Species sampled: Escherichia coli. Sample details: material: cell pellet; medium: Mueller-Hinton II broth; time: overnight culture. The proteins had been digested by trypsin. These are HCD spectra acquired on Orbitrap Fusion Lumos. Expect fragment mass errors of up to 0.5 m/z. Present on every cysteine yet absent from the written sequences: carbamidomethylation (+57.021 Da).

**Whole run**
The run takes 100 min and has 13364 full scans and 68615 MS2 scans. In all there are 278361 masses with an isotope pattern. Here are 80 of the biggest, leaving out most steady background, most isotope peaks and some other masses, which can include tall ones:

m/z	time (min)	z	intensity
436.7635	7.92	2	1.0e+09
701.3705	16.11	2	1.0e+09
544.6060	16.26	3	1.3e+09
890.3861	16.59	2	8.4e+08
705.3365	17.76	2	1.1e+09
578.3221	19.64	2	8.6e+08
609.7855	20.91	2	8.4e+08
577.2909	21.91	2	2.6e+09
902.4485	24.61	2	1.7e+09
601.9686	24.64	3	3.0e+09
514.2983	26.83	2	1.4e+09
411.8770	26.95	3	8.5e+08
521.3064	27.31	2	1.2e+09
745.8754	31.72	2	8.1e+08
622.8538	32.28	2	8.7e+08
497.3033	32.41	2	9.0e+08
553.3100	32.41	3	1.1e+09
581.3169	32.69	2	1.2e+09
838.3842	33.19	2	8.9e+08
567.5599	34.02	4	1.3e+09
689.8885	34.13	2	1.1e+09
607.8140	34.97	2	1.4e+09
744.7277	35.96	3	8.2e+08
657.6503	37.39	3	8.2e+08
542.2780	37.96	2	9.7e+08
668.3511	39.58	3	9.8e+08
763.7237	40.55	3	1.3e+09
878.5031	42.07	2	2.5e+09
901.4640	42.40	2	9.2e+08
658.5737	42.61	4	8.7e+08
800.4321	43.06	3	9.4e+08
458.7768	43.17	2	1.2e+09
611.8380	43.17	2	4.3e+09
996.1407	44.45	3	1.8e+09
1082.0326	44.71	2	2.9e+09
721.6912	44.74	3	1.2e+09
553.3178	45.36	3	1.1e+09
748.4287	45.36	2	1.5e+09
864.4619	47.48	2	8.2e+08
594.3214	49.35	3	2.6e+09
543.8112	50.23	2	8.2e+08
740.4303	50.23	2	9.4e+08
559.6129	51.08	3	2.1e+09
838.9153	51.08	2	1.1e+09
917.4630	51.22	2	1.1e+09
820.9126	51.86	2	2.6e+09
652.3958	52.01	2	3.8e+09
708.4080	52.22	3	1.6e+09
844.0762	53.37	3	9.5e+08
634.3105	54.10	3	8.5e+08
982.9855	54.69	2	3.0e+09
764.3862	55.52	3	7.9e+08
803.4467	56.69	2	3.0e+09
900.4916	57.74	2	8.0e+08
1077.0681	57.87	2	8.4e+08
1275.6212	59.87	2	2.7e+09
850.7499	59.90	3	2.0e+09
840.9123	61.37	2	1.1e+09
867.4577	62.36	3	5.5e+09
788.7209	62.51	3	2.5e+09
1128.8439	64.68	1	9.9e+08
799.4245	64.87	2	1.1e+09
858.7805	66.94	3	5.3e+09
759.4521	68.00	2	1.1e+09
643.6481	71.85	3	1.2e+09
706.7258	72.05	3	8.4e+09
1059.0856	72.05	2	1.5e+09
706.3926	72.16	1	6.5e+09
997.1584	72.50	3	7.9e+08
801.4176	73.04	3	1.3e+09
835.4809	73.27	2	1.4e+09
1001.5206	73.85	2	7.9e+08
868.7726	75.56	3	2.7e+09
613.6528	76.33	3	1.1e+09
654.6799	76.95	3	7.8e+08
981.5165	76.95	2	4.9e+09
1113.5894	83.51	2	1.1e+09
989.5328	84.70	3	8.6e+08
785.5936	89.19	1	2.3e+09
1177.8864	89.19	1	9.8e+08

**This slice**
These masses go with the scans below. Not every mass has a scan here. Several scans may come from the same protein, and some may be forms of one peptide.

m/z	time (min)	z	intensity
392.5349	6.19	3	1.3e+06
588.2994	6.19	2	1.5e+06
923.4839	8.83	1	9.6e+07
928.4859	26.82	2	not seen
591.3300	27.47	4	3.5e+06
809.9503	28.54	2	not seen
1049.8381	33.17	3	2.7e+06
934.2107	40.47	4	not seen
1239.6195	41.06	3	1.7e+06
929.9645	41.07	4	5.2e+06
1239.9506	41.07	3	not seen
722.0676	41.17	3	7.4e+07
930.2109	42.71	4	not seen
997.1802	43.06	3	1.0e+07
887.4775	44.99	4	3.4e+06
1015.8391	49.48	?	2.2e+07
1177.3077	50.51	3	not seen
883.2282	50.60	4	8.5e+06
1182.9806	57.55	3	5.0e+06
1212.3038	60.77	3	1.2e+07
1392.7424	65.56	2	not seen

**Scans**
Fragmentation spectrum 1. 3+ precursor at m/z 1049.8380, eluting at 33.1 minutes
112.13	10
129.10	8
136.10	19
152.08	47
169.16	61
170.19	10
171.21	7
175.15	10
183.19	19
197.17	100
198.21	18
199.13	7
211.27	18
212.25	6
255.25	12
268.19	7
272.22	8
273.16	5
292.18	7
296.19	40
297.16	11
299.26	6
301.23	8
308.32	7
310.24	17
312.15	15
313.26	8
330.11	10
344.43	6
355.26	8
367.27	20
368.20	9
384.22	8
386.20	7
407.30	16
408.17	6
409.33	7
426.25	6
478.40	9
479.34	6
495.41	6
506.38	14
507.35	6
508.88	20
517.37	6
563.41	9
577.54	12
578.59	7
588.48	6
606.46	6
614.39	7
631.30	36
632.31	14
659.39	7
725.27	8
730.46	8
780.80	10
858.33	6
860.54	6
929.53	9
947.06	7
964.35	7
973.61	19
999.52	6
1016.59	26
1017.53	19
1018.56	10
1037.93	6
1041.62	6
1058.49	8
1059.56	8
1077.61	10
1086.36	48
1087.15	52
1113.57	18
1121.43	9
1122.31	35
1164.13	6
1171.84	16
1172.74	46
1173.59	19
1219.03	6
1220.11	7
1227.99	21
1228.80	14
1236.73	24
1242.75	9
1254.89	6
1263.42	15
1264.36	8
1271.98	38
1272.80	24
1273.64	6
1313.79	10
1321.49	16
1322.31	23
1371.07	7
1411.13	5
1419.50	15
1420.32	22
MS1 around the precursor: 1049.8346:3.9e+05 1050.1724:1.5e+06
Candidate sequences:
1) VPLPVVAQTAPEQQEENNADNRDN(+0.98)GGMPR: less likely
2) VPLPVVAQTAPEQQEEN(+0.98)NADNRDNGGMPR: less likely
3) VPLPVVAQTAPEQQEENN(+0.98)ADNRDNGGMPR: less likely
4) VPLPVVAQTAPEQQEENNADN(+0.98)RDNGGMPR: less likely
Matched peaks for the leading candidate: 175.15 -> y(1) | 272.22 -> y(2) | 517.37 -> y(5) | 780.80 -> y(14)²⁺ | 973.61 -> y(17)²⁺ | 1037.93 -> y(18)²⁺ | 1086.36 -> y(19)²⁺ | 1122.31 -> y(20)²⁺ | 1172.74 -> y(21)²⁺ | 1236.73 -> y(22)²⁺ | 1271.98 -> y(23)²⁺ | 1321.49 -> y(24)²⁺ | 1371.07 -> y(25)²⁺ | 1419.50 -> y(26)²⁺ | 197.17 -> b(2) | 310.24 -> b(3) | 407.30 -> b(4) | 506.38 -> b(5) | 386.20 -> y(3)-NH3 | 1077.61 -> y(19)-H2O²⁺ | 292.18 -> b(3)-H2O | 1313.79 -> b(13)-NH3 | 169.16 -> a(2) | 408.17 -> b(4) isotope | 507.35 -> b(5) isotope

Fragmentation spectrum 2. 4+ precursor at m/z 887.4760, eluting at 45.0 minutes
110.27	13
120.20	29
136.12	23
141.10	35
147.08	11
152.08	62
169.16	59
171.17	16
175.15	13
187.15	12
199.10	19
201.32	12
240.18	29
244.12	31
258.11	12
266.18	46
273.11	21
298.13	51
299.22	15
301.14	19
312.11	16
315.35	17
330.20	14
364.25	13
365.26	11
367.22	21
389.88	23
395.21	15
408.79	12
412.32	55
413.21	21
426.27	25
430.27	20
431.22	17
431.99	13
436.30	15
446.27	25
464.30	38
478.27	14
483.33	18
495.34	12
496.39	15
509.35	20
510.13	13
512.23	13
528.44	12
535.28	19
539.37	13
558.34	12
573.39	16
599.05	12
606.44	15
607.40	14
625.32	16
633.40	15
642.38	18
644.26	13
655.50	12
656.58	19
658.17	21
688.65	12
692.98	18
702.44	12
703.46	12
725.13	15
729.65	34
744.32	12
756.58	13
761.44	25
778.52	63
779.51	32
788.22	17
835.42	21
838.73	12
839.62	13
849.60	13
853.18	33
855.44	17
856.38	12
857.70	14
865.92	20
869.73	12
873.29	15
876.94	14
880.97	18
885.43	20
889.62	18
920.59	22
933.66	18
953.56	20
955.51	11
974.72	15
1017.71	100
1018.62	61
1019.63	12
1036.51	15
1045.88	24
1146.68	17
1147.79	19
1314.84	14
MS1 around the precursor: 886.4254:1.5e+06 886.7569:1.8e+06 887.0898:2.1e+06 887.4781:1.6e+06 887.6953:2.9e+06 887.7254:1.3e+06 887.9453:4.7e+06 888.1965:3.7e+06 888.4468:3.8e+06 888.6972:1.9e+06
Candidate sequences:
1) KRPEQPALATFAM(+15.99)PDVPPAPTPAEPAAPVVAPAPK via the M+1 peak: highly likely
Matched peaks: 147.08 -> y(1) | 244.12 -> y(2) | 315.35 -> y(3) | 412.32 -> y(4) | 483.33 -> y(5) | 778.52 -> y(8) | 849.60 -> y(9) | 509.35 -> y(11)²⁺ | 1146.68 -> y(12) | 1314.84 -> y(14) | 889.62 -> y(19)²⁺ | 496.39 -> b(9)²⁺ | 729.65 -> b(13)²⁺ | 835.42 -> b(15)²⁺ | 933.66 -> b(17)²⁺ | 364.25 -> b(3)-H2O | 920.59 -> y(10) or b(8) | 1017.71 -> y(11) or b(19)²⁺ | 120.20 -> F immonium | 413.21 -> y(4) isotope | 779.51 -> y(8) isotope

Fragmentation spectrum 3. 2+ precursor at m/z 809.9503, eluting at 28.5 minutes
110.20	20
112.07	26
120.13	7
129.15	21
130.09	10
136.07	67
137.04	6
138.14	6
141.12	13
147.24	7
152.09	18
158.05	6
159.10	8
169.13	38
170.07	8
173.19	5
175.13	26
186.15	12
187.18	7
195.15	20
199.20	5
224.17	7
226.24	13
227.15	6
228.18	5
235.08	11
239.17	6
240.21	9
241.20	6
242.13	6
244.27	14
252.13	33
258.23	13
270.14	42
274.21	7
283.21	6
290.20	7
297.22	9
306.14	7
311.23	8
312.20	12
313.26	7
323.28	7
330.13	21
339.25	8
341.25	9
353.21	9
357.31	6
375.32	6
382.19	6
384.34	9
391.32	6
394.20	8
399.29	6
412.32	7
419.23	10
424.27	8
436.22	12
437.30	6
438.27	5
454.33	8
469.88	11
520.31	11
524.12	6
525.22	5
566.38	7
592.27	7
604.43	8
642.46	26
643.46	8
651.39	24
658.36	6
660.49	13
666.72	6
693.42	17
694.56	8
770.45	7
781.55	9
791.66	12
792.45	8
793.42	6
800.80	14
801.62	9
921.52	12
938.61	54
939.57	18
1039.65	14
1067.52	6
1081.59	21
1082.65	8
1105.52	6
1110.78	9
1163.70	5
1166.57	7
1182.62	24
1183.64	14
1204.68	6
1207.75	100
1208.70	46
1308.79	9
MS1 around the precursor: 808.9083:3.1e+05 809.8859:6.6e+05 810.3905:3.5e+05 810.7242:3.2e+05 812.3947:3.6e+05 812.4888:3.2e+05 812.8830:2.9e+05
Candidate sequences:
1) AAPATPATPAQPGLLSR: almost certain
Matched peaks: 175.13 -> y(1) | 375.32 -> y(3) | 642.46 -> y(6) | 770.45 -> y(7) | 938.61 -> y(9) | 469.88 -> y(9)²⁺ | 1039.65 -> y(10) | 520.31 -> y(10)²⁺ | 1110.78 -> y(11) | 1207.75 -> y(12) | 604.43 -> y(12)²⁺ | 1308.79 -> y(13) | 240.21 -> b(3) | 311.23 -> b(4) | 412.32 -> b(5) | 244.27 -> y(2)-H2O | 357.31 -> y(3)-H2O | 394.20 -> b(5)-H2O | 283.21 -> a(4) | 384.34 -> a(5) | 800.80 -> p-H2O²⁺ | 643.46 -> y(6) isotope | 939.57 -> y(9) isotope | 1208.70 -> y(12) isotope

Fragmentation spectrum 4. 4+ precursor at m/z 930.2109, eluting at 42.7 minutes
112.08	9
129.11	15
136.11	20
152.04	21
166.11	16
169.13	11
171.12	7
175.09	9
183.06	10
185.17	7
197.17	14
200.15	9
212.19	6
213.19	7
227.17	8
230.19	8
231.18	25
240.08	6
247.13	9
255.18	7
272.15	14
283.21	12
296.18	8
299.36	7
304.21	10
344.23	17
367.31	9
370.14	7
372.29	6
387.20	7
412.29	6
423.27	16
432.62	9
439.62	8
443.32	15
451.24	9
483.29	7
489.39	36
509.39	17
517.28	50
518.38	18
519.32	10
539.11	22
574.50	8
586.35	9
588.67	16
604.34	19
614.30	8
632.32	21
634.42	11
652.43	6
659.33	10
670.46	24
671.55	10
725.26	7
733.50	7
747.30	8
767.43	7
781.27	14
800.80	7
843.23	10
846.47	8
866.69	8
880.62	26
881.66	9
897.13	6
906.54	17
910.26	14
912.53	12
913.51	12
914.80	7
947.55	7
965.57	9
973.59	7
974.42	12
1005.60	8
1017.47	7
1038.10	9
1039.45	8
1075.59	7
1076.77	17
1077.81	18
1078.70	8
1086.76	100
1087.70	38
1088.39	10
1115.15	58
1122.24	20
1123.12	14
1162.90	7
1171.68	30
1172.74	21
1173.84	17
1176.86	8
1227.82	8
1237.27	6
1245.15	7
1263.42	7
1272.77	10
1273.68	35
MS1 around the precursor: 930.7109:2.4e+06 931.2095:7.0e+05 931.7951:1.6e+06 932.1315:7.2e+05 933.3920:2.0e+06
Candidate sequences:
1) TELVKVPLPVVAQTAPEQQEENNADNRDN(+0.98)GGMPR: highly likely
Matched peaks: 175.09 -> y(1) | 272.15 -> y(2) | 517.28 -> y(5) | 632.32 -> y(6) | 747.30 -> y(7) | 1017.47 -> y(9) | 509.39 -> y(9)²⁺ | 659.33 -> y(12)²⁺ | 973.59 -> y(17)²⁺ | 1038.10 -> y(18)²⁺ | 1086.76 -> y(19)²⁺ | 1122.24 -> y(20)²⁺ | 231.18 -> b(2) | 344.23 -> b(3) | 443.32 -> b(4) | 670.46 -> b(6) | 767.43 -> b(7) | 880.62 -> b(8) | 489.39 -> b(9)²⁺ | 1076.77 -> b(10) | 539.11 -> b(10)²⁺ | 588.67 -> b(11)²⁺ | 255.18 -> y(2)-NH3 | 614.30 -> y(6)-H2O | 213.19 -> b(2)-H2O | 652.43 -> b(6)-H2O | 518.38 -> y(5) isotope | 671.55 -> b(6) isotope | 881.66 -> b(8) isotope

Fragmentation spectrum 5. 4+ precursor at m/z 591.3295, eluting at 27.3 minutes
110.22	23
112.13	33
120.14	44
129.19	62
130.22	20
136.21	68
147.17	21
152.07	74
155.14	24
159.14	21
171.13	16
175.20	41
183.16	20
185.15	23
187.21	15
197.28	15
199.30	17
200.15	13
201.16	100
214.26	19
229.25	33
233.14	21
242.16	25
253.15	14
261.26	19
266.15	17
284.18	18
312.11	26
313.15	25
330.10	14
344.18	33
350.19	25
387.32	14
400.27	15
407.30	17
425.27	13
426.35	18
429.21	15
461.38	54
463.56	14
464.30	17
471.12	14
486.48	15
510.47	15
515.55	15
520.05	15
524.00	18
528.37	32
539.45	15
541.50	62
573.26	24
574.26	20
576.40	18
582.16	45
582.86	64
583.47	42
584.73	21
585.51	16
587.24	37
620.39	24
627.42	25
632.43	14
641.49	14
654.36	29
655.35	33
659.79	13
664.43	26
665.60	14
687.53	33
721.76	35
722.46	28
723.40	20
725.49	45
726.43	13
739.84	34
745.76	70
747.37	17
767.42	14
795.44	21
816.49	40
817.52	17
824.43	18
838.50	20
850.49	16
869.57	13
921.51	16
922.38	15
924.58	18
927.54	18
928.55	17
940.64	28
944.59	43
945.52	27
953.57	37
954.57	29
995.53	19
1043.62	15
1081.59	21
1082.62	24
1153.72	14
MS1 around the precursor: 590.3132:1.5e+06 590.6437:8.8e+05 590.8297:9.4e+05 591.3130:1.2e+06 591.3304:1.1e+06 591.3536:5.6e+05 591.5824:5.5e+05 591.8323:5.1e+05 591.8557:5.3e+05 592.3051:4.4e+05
Candidate sequences:
1) KAAESRPAPFLIHQESNVIVR: almost certain
Matched peaks: 175.20 -> y(1) | 387.32 -> y(3) | 486.48 -> y(4) | 687.53 -> y(6) | 816.49 -> y(7) | 944.59 -> y(8) | 1081.59 -> y(9) | 541.50 -> y(9)²⁺ | 654.36 -> y(11)²⁺ | 655.35 -> y(17)³⁺ | 745.76 -> y(20)³⁺ | 136.21 -> b(3)²⁺ | 400.27 -> b(4) | 528.37 -> b(10)²⁺ | 641.49 -> b(12)²⁺ | 838.50 -> b(15)²⁺ | 927.54 -> y(8)-NH3 | 183.16 -> b(2)-NH3 | 253.15 -> b(3)-H2O | 722.46 -> b(7)-H2O | 587.24 -> p-H2O⁴⁺ | 110.22 -> H immonium | 120.14 -> F immonium | 817.52 -> y(7) isotope | 945.52 -> y(8) isotope

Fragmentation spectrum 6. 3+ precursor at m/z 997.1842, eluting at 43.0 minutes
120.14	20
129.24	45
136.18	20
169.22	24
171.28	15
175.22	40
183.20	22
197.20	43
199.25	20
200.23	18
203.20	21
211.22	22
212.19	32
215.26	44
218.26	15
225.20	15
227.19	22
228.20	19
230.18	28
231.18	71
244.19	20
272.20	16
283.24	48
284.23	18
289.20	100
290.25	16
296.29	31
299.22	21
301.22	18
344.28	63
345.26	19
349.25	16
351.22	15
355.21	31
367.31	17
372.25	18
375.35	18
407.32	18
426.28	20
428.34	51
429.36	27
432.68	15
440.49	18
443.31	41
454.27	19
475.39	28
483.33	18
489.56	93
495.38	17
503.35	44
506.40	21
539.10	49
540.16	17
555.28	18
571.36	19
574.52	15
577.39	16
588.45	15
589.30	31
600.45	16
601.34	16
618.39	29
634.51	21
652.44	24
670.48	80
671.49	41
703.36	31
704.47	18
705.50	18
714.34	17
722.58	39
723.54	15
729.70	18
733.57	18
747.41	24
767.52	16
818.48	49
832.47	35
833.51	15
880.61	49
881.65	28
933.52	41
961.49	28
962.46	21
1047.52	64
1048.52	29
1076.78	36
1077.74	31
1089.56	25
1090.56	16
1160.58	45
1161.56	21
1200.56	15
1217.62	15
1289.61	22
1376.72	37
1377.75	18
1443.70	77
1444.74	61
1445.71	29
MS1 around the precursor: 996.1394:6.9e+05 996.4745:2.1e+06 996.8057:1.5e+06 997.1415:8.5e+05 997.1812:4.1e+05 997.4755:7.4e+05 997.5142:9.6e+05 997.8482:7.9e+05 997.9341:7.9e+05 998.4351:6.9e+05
Relative to scan 4, this peptide measures about 728.28 Da lighter. The peaks in common include scan 4's b(6), b(7), b(8), b(9)²⁺, b(10), b(10)²⁺, b(11)²⁺ and y(1). Moved by the same mass, divided by the ion's charge: that scan's y(9) to 289.20 (y(2) here), y(19)²⁺ to 722.58 (y(12)²⁺ here).
Candidate sequences:
1) TELVKVPLPVVAQTAPEQQEENNADNR: almost certain
Matched peaks: 175.22 -> y(1) | 289.20 -> y(2) | 475.39 -> y(4) | 589.30 -> y(5) | 703.36 -> y(6) | 832.47 -> y(7) | 961.49 -> y(8) | 1089.56 -> y(9) | 1217.62 -> y(10) | 1443.70 -> y(12) | 722.58 -> y(12)²⁺ | 1160.58 -> y(21)²⁺ | 231.18 -> b(2) | 344.28 -> b(3) | 443.31 -> b(4) | 670.48 -> b(6) | 767.52 -> b(7) | 880.61 -> b(8) | 489.56 -> b(9)²⁺ | 1076.78 -> b(10) | 539.10 -> b(10)²⁺ | 588.45 -> b(11)²⁺ | 272.20 -> y(2)-NH3 | 1200.56 -> y(10)-NH3 | 652.44 -> b(6)-H2O | 729.70 -> b(14)-H2O²⁺ | 203.20 -> a(2) | 571.36 -> b(5) or y(5)-H2O | 671.49 -> b(6) isotope | 704.47 -> y(6) isotope | 833.51 -> y(7) isotope | 881.65 -> b(8) isotope | 962.46 -> y(8) isotope | 1077.74 -> b(10) isotope | 1090.56 -> y(9) isotope | 1444.74 -> y(12) isotope

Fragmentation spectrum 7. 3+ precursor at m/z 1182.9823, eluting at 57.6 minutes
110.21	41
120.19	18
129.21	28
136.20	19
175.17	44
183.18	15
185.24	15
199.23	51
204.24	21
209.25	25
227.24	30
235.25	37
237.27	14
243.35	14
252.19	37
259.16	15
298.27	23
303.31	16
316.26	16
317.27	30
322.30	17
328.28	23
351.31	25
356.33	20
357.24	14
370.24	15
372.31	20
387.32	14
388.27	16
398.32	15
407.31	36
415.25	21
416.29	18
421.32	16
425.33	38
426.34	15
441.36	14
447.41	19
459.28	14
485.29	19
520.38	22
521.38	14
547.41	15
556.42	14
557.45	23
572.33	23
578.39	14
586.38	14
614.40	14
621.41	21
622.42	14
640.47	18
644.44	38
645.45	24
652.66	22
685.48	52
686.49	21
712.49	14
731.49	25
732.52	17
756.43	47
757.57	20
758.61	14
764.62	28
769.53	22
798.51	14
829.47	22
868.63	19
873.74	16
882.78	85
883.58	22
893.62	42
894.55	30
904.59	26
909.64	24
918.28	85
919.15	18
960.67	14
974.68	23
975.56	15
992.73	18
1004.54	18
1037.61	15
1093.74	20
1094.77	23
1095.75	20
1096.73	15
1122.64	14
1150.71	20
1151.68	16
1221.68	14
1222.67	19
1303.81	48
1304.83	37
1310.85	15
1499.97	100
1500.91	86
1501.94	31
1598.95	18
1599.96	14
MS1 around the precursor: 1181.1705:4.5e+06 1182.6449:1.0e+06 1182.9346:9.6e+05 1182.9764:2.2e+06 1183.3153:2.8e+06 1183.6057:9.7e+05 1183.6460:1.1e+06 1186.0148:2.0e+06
Candidate sequences:
1) LIEEEALKENTQEVHAIVPVPIASYLLNEKR via the M+1 peak: more likely than not
Matched peaks: 175.17 -> y(1) | 303.31 -> y(2) | 1093.74 -> y(9) | 547.41 -> y(9)²⁺ | 1303.81 -> y(11) | 652.66 -> y(11)²⁺ | 1499.97 -> y(13) | 1598.95 -> y(14) | 960.67 -> y(17)²⁺ | 1310.85 -> y(23)²⁺ | 227.24 -> b(2) | 356.33 -> b(3) | 485.29 -> b(4) | 614.40 -> b(5) | 685.48 -> b(6) | 798.51 -> b(7) | 764.62 -> b(13)²⁺ | 882.78 -> b(15)²⁺ | 918.28 -> b(16)²⁺ | 974.68 -> b(17)²⁺ | 415.25 -> y(3)-NH3 | 209.25 -> b(2)-H2O | 1037.61 -> b(9)-H2O | 199.23 -> a(2) | 328.28 -> a(3) | 586.38 -> a(5) | 110.21 -> H immonium | 136.20 -> Y immonium | 686.49 -> b(6) isotope | 1304.83 -> y(11) isotope | 1599.96 -> y(14) isotope

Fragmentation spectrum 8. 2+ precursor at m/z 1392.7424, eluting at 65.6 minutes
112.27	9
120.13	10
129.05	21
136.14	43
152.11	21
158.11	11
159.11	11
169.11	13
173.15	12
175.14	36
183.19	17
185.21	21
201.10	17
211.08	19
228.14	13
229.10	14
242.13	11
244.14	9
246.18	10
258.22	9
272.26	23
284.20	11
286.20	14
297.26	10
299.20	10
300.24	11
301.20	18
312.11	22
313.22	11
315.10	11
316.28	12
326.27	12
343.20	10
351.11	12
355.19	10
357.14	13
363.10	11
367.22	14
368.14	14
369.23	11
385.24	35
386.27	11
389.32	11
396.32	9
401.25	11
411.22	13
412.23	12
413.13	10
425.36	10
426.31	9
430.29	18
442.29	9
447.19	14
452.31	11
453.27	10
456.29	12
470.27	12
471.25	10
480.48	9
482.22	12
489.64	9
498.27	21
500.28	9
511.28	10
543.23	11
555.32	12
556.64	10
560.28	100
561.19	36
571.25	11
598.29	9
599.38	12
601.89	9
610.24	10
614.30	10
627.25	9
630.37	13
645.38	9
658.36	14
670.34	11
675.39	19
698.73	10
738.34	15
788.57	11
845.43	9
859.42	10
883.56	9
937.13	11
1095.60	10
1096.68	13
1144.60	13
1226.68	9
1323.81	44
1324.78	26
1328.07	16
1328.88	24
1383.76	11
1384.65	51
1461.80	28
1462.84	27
Candidate sequences:
1) EVRLPSGGSIVIDSTEALTAIDINSAR: almost certain
Matched peaks: 175.14 -> y(1) | 246.18 -> y(2) | 447.19 -> y(4) | 560.28 -> y(5) | 675.39 -> y(6) | 788.57 -> y(7) | 859.42 -> y(8) | 1144.60 -> y(11) | 1461.80 -> y(14) | 845.43 -> y(16)²⁺ | 229.10 -> b(2) | 385.24 -> b(3) | 498.27 -> b(4) | 883.56 -> b(9) | 1095.60 -> b(11) | 1323.81 -> b(13) | 158.11 -> y(1)-NH3 | 228.14 -> y(2)-H2O | 658.36 -> y(6)-NH3 | 211.08 -> b(2)-H2O | 367.22 -> b(3)-H2O | 368.14 -> b(3)-NH3 | 201.10 -> a(2) | 357.14 -> a(3) | 470.27 -> a(4) | 1383.76 -> p-H2O²⁺ | 1384.65 -> p-NH3²⁺ | 386.27 -> b(3) isotope | 561.19 -> y(5) isotope | 1324.78 -> b(13) isotope | 1462.84 -> y(14) isotope

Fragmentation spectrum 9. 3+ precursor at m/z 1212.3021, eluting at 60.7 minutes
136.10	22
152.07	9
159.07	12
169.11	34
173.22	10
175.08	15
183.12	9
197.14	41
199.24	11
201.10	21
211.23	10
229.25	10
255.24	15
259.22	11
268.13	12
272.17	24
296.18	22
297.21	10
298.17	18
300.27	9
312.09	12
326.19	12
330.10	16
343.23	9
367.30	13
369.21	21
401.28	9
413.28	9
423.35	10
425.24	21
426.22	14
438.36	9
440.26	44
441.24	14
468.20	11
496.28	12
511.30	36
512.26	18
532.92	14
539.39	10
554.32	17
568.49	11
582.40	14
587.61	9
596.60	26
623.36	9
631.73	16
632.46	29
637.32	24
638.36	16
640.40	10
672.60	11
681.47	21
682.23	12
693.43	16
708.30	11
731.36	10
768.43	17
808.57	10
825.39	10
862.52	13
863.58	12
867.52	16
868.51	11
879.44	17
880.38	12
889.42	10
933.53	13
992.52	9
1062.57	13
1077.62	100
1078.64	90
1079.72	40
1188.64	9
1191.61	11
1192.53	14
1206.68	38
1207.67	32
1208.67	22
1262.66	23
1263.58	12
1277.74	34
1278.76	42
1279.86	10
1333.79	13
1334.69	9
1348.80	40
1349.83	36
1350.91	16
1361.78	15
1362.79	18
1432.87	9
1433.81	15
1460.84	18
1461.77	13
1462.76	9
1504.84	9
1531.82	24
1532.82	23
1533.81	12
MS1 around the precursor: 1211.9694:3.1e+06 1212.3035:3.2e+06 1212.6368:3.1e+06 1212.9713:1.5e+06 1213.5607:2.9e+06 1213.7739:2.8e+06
Candidate sequences:
1) VRYEQSVAEETVVAPVAEETVAAEPIVQEAPAPR: highly likely
Matched peaks: 175.08 -> y(1) | 272.17 -> y(2) | 343.23 -> y(3) | 440.26 -> y(4) | 511.30 -> y(5) | 640.40 -> y(6) | 768.43 -> y(7) | 867.52 -> y(8) | 1077.62 -> y(10) | 539.39 -> y(10)²⁺ | 1206.68 -> y(11) | 1277.74 -> y(12) | 1348.80 -> y(13) | 862.52 -> b(7) | 933.53 -> b(8) | 1062.57 -> b(9) | 1191.61 -> b(10) | 879.44 -> b(16)²⁺ | 326.19 -> y(3)-NH3 | 623.36 -> y(6)-NH3 | 1188.64 -> y(11)-H2O | 1531.82 -> y(15)-NH3 | 401.28 -> b(3)-H2O | 136.10 -> Y immonium | 441.24 -> y(4) isotope | 868.51 -> y(8) isotope | 1207.67 -> y(11) isotope | 1349.83 -> y(13) isotope | 1532.82 -> y(15)-NH3 isotope

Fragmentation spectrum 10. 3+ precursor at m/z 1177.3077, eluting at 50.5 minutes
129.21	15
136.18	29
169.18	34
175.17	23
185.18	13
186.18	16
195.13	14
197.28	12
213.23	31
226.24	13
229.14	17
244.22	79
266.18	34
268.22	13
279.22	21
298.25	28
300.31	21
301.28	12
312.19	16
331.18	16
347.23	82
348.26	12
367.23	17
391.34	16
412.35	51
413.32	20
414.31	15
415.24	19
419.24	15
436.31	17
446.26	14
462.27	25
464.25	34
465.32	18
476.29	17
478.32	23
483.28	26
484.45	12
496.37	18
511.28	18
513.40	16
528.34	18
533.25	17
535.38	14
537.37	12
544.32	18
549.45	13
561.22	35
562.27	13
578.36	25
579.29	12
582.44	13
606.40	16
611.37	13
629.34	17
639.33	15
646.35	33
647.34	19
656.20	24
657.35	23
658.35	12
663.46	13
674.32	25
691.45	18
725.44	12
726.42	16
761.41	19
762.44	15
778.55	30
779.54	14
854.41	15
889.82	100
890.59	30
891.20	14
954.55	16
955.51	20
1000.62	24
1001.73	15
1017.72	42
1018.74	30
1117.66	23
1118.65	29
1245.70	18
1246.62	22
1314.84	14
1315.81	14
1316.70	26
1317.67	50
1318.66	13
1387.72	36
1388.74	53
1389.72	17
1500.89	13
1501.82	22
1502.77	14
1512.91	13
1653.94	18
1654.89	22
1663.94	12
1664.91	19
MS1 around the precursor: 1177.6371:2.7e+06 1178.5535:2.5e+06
Candidate sequences:
1) KRPEQPALATFAMPDVPPAPTPAEPAAPVVAPAPK: highly likely
Matched peaks: 244.22 -> y(2) | 412.35 -> y(4) | 483.28 -> y(5) | 582.44 -> y(6) | 778.55 -> y(8) | 1017.72 -> y(11) | 1314.84 -> y(14) | 1512.91 -> y(16) | 889.82 -> y(19)²⁺ | 511.28 -> b(4) | 639.33 -> b(5) | 496.37 -> b(9)²⁺ | 656.20 -> b(12)²⁺ | 1653.94 -> b(15) | 226.24 -> y(2)-H2O | 298.25 -> y(3)-NH3 | 663.46 -> y(7)-H2O | 1663.94 -> y(18)-NH3 | 268.22 -> b(2)-NH3 | 1000.62 -> y(11)-NH3 or b(19)-H2O²⁺ | 413.32 -> y(4) isotope | 779.54 -> y(8) isotope | 1018.74 -> y(11) isotope | 1315.81 -> y(14) isotope | 1654.89 -> b(15) isotope

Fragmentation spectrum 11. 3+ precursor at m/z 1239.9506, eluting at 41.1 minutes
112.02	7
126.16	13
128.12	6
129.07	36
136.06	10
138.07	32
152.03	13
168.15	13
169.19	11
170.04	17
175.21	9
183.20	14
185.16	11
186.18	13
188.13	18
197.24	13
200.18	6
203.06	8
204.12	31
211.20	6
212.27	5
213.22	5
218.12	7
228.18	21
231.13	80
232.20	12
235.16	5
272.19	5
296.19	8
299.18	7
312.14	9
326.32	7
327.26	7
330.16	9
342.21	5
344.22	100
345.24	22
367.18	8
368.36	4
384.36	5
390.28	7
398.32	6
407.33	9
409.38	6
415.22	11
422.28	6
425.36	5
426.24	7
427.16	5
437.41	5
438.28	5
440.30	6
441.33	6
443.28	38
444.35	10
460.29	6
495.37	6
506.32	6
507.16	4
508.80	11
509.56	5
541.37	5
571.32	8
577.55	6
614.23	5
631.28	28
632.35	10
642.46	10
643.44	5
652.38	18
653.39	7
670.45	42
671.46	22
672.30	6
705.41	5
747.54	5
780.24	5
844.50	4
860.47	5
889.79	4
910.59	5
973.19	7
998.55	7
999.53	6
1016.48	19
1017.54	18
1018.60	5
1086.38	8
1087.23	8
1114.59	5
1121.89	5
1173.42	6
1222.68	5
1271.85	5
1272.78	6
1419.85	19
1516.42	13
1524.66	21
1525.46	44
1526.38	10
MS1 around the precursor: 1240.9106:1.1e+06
Candidate sequences:
1) TELVKVPLPVVAQTAPEQQ(+0.98)EENNADNRDNGGMPR: less likely
2) TELVKVPLPVVAQTAPEQ(+0.98)QEENNADNRDNGGMPR: less likely
3) TELVKVPLPVVAQTAPEQQEENNADNRDNGGMPR via the M+1 peak: less likely
4) TELVKVPLPVVAQTAPEQQEENN(+0.98)ADNRDNGGMPR: less likely
Matched peaks for the leading candidate: 175.21 -> y(1) | 272.19 -> y(2) | 460.29 -> y(4) | 631.28 -> y(6) | 1016.48 -> y(9) | 508.80 -> y(9)²⁺ | 1086.38 -> y(19)²⁺ | 1419.85 -> y(26)²⁺ | 1524.66 -> y(28)²⁺ | 231.13 -> b(2) | 344.22 -> b(3) | 443.28 -> b(4) | 571.32 -> b(5) | 670.45 -> b(6) | 384.36 -> b(7)²⁺ | 998.55 -> y(9)-H2O | 1114.59 -> y(10)-NH3 | 425.36 -> b(4)-H2O | 652.38 -> b(6)-H2O | 203.06 -> a(2) | 642.46 -> a(6) | 444.35 -> b(4) isotope | 632.35 -> y(6) isotope | 671.46 -> b(6) isotope

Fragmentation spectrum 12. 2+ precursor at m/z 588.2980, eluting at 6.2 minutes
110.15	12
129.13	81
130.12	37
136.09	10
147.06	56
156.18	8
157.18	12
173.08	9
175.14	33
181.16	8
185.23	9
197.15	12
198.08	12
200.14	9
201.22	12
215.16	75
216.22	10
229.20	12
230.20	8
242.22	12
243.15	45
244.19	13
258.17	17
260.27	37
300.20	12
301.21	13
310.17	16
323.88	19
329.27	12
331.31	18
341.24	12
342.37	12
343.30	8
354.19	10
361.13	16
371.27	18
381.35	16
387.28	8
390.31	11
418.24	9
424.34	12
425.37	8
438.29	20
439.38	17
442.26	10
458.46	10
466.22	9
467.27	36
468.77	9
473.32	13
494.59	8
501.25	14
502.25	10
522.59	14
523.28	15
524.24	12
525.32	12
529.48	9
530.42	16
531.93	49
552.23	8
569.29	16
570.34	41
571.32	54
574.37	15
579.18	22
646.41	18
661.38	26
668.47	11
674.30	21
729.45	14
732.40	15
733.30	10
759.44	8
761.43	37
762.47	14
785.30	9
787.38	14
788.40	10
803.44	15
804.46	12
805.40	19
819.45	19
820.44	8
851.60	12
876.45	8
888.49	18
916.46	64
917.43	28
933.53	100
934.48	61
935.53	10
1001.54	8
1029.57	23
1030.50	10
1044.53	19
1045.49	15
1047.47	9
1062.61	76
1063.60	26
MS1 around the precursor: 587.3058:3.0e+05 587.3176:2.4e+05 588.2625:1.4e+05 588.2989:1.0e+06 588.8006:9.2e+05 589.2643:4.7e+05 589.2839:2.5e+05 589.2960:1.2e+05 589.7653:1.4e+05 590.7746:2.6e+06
Candidate sequences:
1) IEGDDRTELK: almost certain
Matched peaks: 147.06 -> y(1) | 260.27 -> y(2) | 646.41 -> y(5) | 323.88 -> y(5)²⁺ | 761.43 -> y(6) | 876.45 -> y(7) | 933.53 -> y(8) | 467.27 -> y(8)²⁺ | 1062.61 -> y(9) | 531.93 -> y(9)²⁺ | 243.15 -> b(2) | 300.20 -> b(3) | 787.38 -> b(7) | 916.46 -> b(8) | 1029.57 -> b(9) | 129.13 -> y(1)-H2O | 242.22 -> y(2)-H2O | 371.27 -> y(3)-H2O | 473.32 -> y(4)-NH3 | 1044.53 -> y(9)-H2O | 215.16 -> a(2) | 387.28 -> a(4) | 762.47 -> y(6) isotope | 917.43 -> b(8) isotope | 934.48 -> y(8) isotope | 1030.50 -> b(9) isotope | 1063.60 -> y(9) isotope

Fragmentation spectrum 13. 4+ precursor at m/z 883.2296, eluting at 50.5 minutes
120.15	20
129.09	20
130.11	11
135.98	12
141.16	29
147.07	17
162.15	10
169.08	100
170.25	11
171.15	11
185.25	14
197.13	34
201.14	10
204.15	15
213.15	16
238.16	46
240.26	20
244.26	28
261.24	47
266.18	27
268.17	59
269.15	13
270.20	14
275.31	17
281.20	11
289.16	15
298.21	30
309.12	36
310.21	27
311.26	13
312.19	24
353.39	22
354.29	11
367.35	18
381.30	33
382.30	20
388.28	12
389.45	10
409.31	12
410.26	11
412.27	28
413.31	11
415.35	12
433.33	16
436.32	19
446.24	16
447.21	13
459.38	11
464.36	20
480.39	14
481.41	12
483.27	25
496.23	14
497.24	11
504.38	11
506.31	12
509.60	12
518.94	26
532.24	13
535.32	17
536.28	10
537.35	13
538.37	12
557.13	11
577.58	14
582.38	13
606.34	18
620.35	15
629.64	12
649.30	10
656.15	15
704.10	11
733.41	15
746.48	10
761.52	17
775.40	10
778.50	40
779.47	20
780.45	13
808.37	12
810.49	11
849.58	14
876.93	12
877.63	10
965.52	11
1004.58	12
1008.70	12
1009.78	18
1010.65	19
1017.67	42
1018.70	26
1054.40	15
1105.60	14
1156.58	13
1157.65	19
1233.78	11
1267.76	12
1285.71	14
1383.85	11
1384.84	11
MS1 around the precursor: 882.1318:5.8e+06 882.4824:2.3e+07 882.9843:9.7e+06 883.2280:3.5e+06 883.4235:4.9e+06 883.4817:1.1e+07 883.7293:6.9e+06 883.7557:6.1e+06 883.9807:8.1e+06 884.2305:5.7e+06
Same neutral mass as scan 10, at another charge and at about the same time. The peaks in common include that scan's y(2), y(4), y(5), y(6), y(8) and y(11).
Candidate sequences:
1) KRPEQPALATFAMPDVPPAPTPAEPAAPVVAPAPK: almost certain
Matched peaks: 147.07 -> y(1) | 244.26 -> y(2) | 412.27 -> y(4) | 483.27 -> y(5) | 582.38 -> y(6) | 778.50 -> y(8) | 849.58 -> y(9) | 1017.67 -> y(11) | 620.35 -> b(11)²⁺ | 1009.78 -> b(19)²⁺ | 129.09 -> y(1)-H2O | 298.21 -> y(3)-NH3 | 761.52 -> y(8)-NH3 | 268.17 -> b(2)-NH3 | 120.15 -> F immonium | 413.31 -> y(4) isotope | 779.47 -> y(8) isotope | 1018.70 -> y(11) isotope

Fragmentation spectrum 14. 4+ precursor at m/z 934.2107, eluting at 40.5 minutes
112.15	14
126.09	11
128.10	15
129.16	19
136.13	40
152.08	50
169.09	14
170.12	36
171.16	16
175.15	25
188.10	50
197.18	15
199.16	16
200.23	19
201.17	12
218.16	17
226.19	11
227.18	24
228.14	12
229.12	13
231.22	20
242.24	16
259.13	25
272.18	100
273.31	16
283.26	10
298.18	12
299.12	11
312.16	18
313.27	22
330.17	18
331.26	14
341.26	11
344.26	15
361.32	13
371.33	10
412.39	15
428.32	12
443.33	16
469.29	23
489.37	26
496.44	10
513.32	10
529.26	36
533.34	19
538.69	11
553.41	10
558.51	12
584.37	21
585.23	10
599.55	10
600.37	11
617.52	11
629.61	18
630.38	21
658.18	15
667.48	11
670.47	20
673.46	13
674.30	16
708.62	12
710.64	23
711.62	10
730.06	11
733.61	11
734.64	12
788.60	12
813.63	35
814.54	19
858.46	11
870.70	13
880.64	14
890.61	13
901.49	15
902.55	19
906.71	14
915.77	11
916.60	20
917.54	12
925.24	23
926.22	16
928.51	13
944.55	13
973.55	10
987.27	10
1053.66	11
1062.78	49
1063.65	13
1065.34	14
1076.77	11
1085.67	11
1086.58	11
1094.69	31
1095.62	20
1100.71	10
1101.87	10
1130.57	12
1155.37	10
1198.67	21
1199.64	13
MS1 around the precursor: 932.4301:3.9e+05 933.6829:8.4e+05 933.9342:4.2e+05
Candidate sequences:
1) TELVKVPLPVVAQTAPEQQEENNADNRDN(+0.98)GGM(+15.99)PR: about even
2) TELVKVPLPVVAQTAPEQQEENNADNR(+0.98)DNGGM(+15.99)PR: less likely
3) TELVKVPLPVVAQTAPEQQEENNADN(+0.98)RDNGGM(+15.99)PR: less likely
4) TELVKVPLPVVAQTAPEQQEENN(+0.98)ADNRDNGGM(+15.99)PR: less likely
Matched peaks for the leading candidate: 175.15 -> y(1) | 272.18 -> y(2) | 533.34 -> y(5) | 1094.69 -> y(19)²⁺ | 231.22 -> b(2) | 344.26 -> b(3) | 443.33 -> b(4) | 670.47 -> b(6) | 880.64 -> b(8) | 489.37 -> b(9)²⁺ | 1076.77 -> b(10) | 553.41 -> b(5)-H2O

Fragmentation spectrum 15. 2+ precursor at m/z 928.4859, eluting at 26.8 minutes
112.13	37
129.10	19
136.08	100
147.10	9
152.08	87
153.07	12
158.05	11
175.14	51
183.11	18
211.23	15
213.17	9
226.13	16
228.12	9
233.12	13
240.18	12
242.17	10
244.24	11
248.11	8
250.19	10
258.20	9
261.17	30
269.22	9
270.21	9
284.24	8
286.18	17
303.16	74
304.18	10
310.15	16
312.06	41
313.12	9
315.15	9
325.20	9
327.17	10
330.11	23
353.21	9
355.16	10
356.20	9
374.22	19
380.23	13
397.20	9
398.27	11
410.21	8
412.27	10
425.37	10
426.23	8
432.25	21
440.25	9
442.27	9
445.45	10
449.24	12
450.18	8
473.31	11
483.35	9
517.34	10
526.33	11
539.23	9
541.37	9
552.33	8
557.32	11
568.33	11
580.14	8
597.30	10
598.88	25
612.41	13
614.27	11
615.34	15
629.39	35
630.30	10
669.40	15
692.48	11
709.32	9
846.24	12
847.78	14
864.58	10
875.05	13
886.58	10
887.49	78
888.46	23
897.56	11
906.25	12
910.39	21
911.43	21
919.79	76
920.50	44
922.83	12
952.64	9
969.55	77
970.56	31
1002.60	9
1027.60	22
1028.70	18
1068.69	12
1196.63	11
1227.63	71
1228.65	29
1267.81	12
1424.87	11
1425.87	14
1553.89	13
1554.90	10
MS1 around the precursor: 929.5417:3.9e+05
Candidate sequences:
1) YPIVRPQDVQVEEQR: almost certain
Matched peaks: 175.14 -> y(1) | 303.16 -> y(2) | 432.25 -> y(3) | 887.49 -> y(7) | 1002.60 -> y(8) | 1227.63 -> y(10) | 692.48 -> y(11)²⁺ | 261.17 -> b(2) | 374.22 -> b(3) | 473.31 -> b(4) | 629.39 -> b(5) | 969.55 -> b(8) | 1068.69 -> b(9) | 1196.63 -> b(10) | 1424.87 -> b(12) | 1553.89 -> b(13) | 286.18 -> y(2)-NH3 | 612.41 -> b(5)-NH3 | 233.12 -> a(2) | 919.79 -> p-H2O²⁺ | 630.30 -> b(5) isotope | 888.46 -> y(7) isotope | 970.56 -> b(8) isotope | 1228.65 -> y(10) isotope | 1554.90 -> b(13) isotope

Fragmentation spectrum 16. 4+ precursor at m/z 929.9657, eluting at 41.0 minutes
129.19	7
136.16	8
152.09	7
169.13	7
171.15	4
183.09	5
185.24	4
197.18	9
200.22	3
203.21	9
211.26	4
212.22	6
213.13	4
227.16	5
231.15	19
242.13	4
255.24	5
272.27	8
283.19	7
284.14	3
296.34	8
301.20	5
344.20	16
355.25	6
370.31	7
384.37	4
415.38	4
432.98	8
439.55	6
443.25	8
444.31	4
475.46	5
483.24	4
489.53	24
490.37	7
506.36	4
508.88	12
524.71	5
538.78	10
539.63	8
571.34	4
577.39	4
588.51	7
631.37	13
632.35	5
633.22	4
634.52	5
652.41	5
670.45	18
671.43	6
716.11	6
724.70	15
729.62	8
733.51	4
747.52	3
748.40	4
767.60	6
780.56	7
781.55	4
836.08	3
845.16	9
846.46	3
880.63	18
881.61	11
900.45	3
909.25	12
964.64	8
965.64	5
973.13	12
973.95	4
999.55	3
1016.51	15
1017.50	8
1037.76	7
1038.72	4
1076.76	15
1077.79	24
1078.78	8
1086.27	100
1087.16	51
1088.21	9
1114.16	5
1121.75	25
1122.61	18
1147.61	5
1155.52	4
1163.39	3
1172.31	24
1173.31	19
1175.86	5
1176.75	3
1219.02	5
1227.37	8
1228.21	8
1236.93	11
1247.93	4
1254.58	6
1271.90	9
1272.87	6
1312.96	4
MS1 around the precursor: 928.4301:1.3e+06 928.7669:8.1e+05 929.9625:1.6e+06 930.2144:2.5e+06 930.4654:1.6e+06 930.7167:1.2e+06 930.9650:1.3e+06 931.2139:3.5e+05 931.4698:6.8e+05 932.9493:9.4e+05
Compared with scan 4, the neutral mass is about 0.98 Da lighter. Recurring here: that scan's b(8), b(9)²⁺, b(10), b(10)²⁺, y(2), y(17)²⁺, y(19)²⁺ and y(20)²⁺.
Candidate sequences:
1) TELVKVPLPVVAQTAPEQQEENNADNRDNGGMPR: almost certain
Matched peaks: 272.27 -> y(2) | 631.37 -> y(6) | 1016.51 -> y(9) | 508.88 -> y(9)²⁺ | 845.16 -> y(15)²⁺ | 973.13 -> y(17)²⁺ | 1086.27 -> y(19)²⁺ | 724.70 -> y(19)³⁺ | 1121.75 -> y(20)²⁺ | 1172.31 -> y(21)²⁺ | 1271.90 -> y(23)²⁺ | 231.15 -> b(2) | 344.20 -> b(3) | 443.25 -> b(4) | 571.34 -> b(5) | 670.45 -> b(6) | 767.60 -> b(7) | 880.63 -> b(8) | 489.53 -> b(9)²⁺ | 1076.76 -> b(10) | 538.78 -> b(10)²⁺ | 1175.86 -> b(11) | 255.24 -> y(2)-NH3 | 652.41 -> b(6)-H2O | 203.21 -> a(2) | 632.35 -> y(6) isotope | 671.43 -> b(6) isotope | 881.61 -> b(8) isotope | 1017.50 -> y(9) isotope | 1176.75 -> b(11) isotope

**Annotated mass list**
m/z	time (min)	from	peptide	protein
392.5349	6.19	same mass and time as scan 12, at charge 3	IEGDDRTELK	rne
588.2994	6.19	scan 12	IEGDDRTELK	rne
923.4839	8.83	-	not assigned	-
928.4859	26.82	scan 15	YPIVRPQDVQVEEQR	rne
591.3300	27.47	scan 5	KAAESRPAPFLIHQESNVIVR	rne
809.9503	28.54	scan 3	AAPATPATPAQPGLLSR	a variant or close relative of rne
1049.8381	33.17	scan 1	VPLPVVAQTAPEQQEENNADNRDN(+0.98)GGMPR (site uncertain)	rne
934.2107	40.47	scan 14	TELVKVPLPVVAQTAPEQQEENNADNRDN(+0.98)GGM(+15.99)PR (only a guess)	rne, if the peptide is right
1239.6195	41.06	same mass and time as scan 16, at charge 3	TELVKVPLPVVAQTAPEQQEENNADNRDNGGMPR	rne
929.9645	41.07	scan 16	TELVKVPLPVVAQTAPEQQEENNADNRDNGGMPR	rne
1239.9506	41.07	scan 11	TELVKVPLPVVAQTAPEQQ(+0.98)EENNADNRDNGGMPR (only a guess)	rne, if the peptide is right
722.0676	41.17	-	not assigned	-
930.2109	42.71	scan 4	TELVKVPLPVVAQTAPEQQEENNADNRDN(+0.98)GGMPR	rne
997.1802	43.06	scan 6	TELVKVPLPVVAQTAPEQQEENNADNR	rne
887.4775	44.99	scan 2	KRPEQPALATFAM(+15.99)PDVPPAPTPAEPAAPVVAPAPK via the M+1 peak	rne
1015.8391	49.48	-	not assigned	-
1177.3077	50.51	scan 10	KRPEQPALATFAMPDVPPAPTPAEPAAPVVAPAPK	rne
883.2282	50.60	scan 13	KRPEQPALATFAMPDVPPAPTPAEPAAPVVAPAPK	rne
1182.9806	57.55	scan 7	LIEEEALKENTQEVHAIVPVPIASYLLNEKR via the M+1 peak (uncertain)	rne, if the peptide is right
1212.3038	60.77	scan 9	VRYEQSVAEETVVAPVAEETVAAEPIVQEAPAPR	a variant or close relative of rne
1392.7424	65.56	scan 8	EVRLPSGGSIVIDSTEALTAIDINSAR	rne

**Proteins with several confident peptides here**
- Scans 1, 2, 3, 4, 5, 6, 8, 9, 10, 12, 13, 15 and 16: 10 peptides of Ribonuclease E (rne, P21513) or of its close relatives. Scans 7, 11 and 14 may belong here too.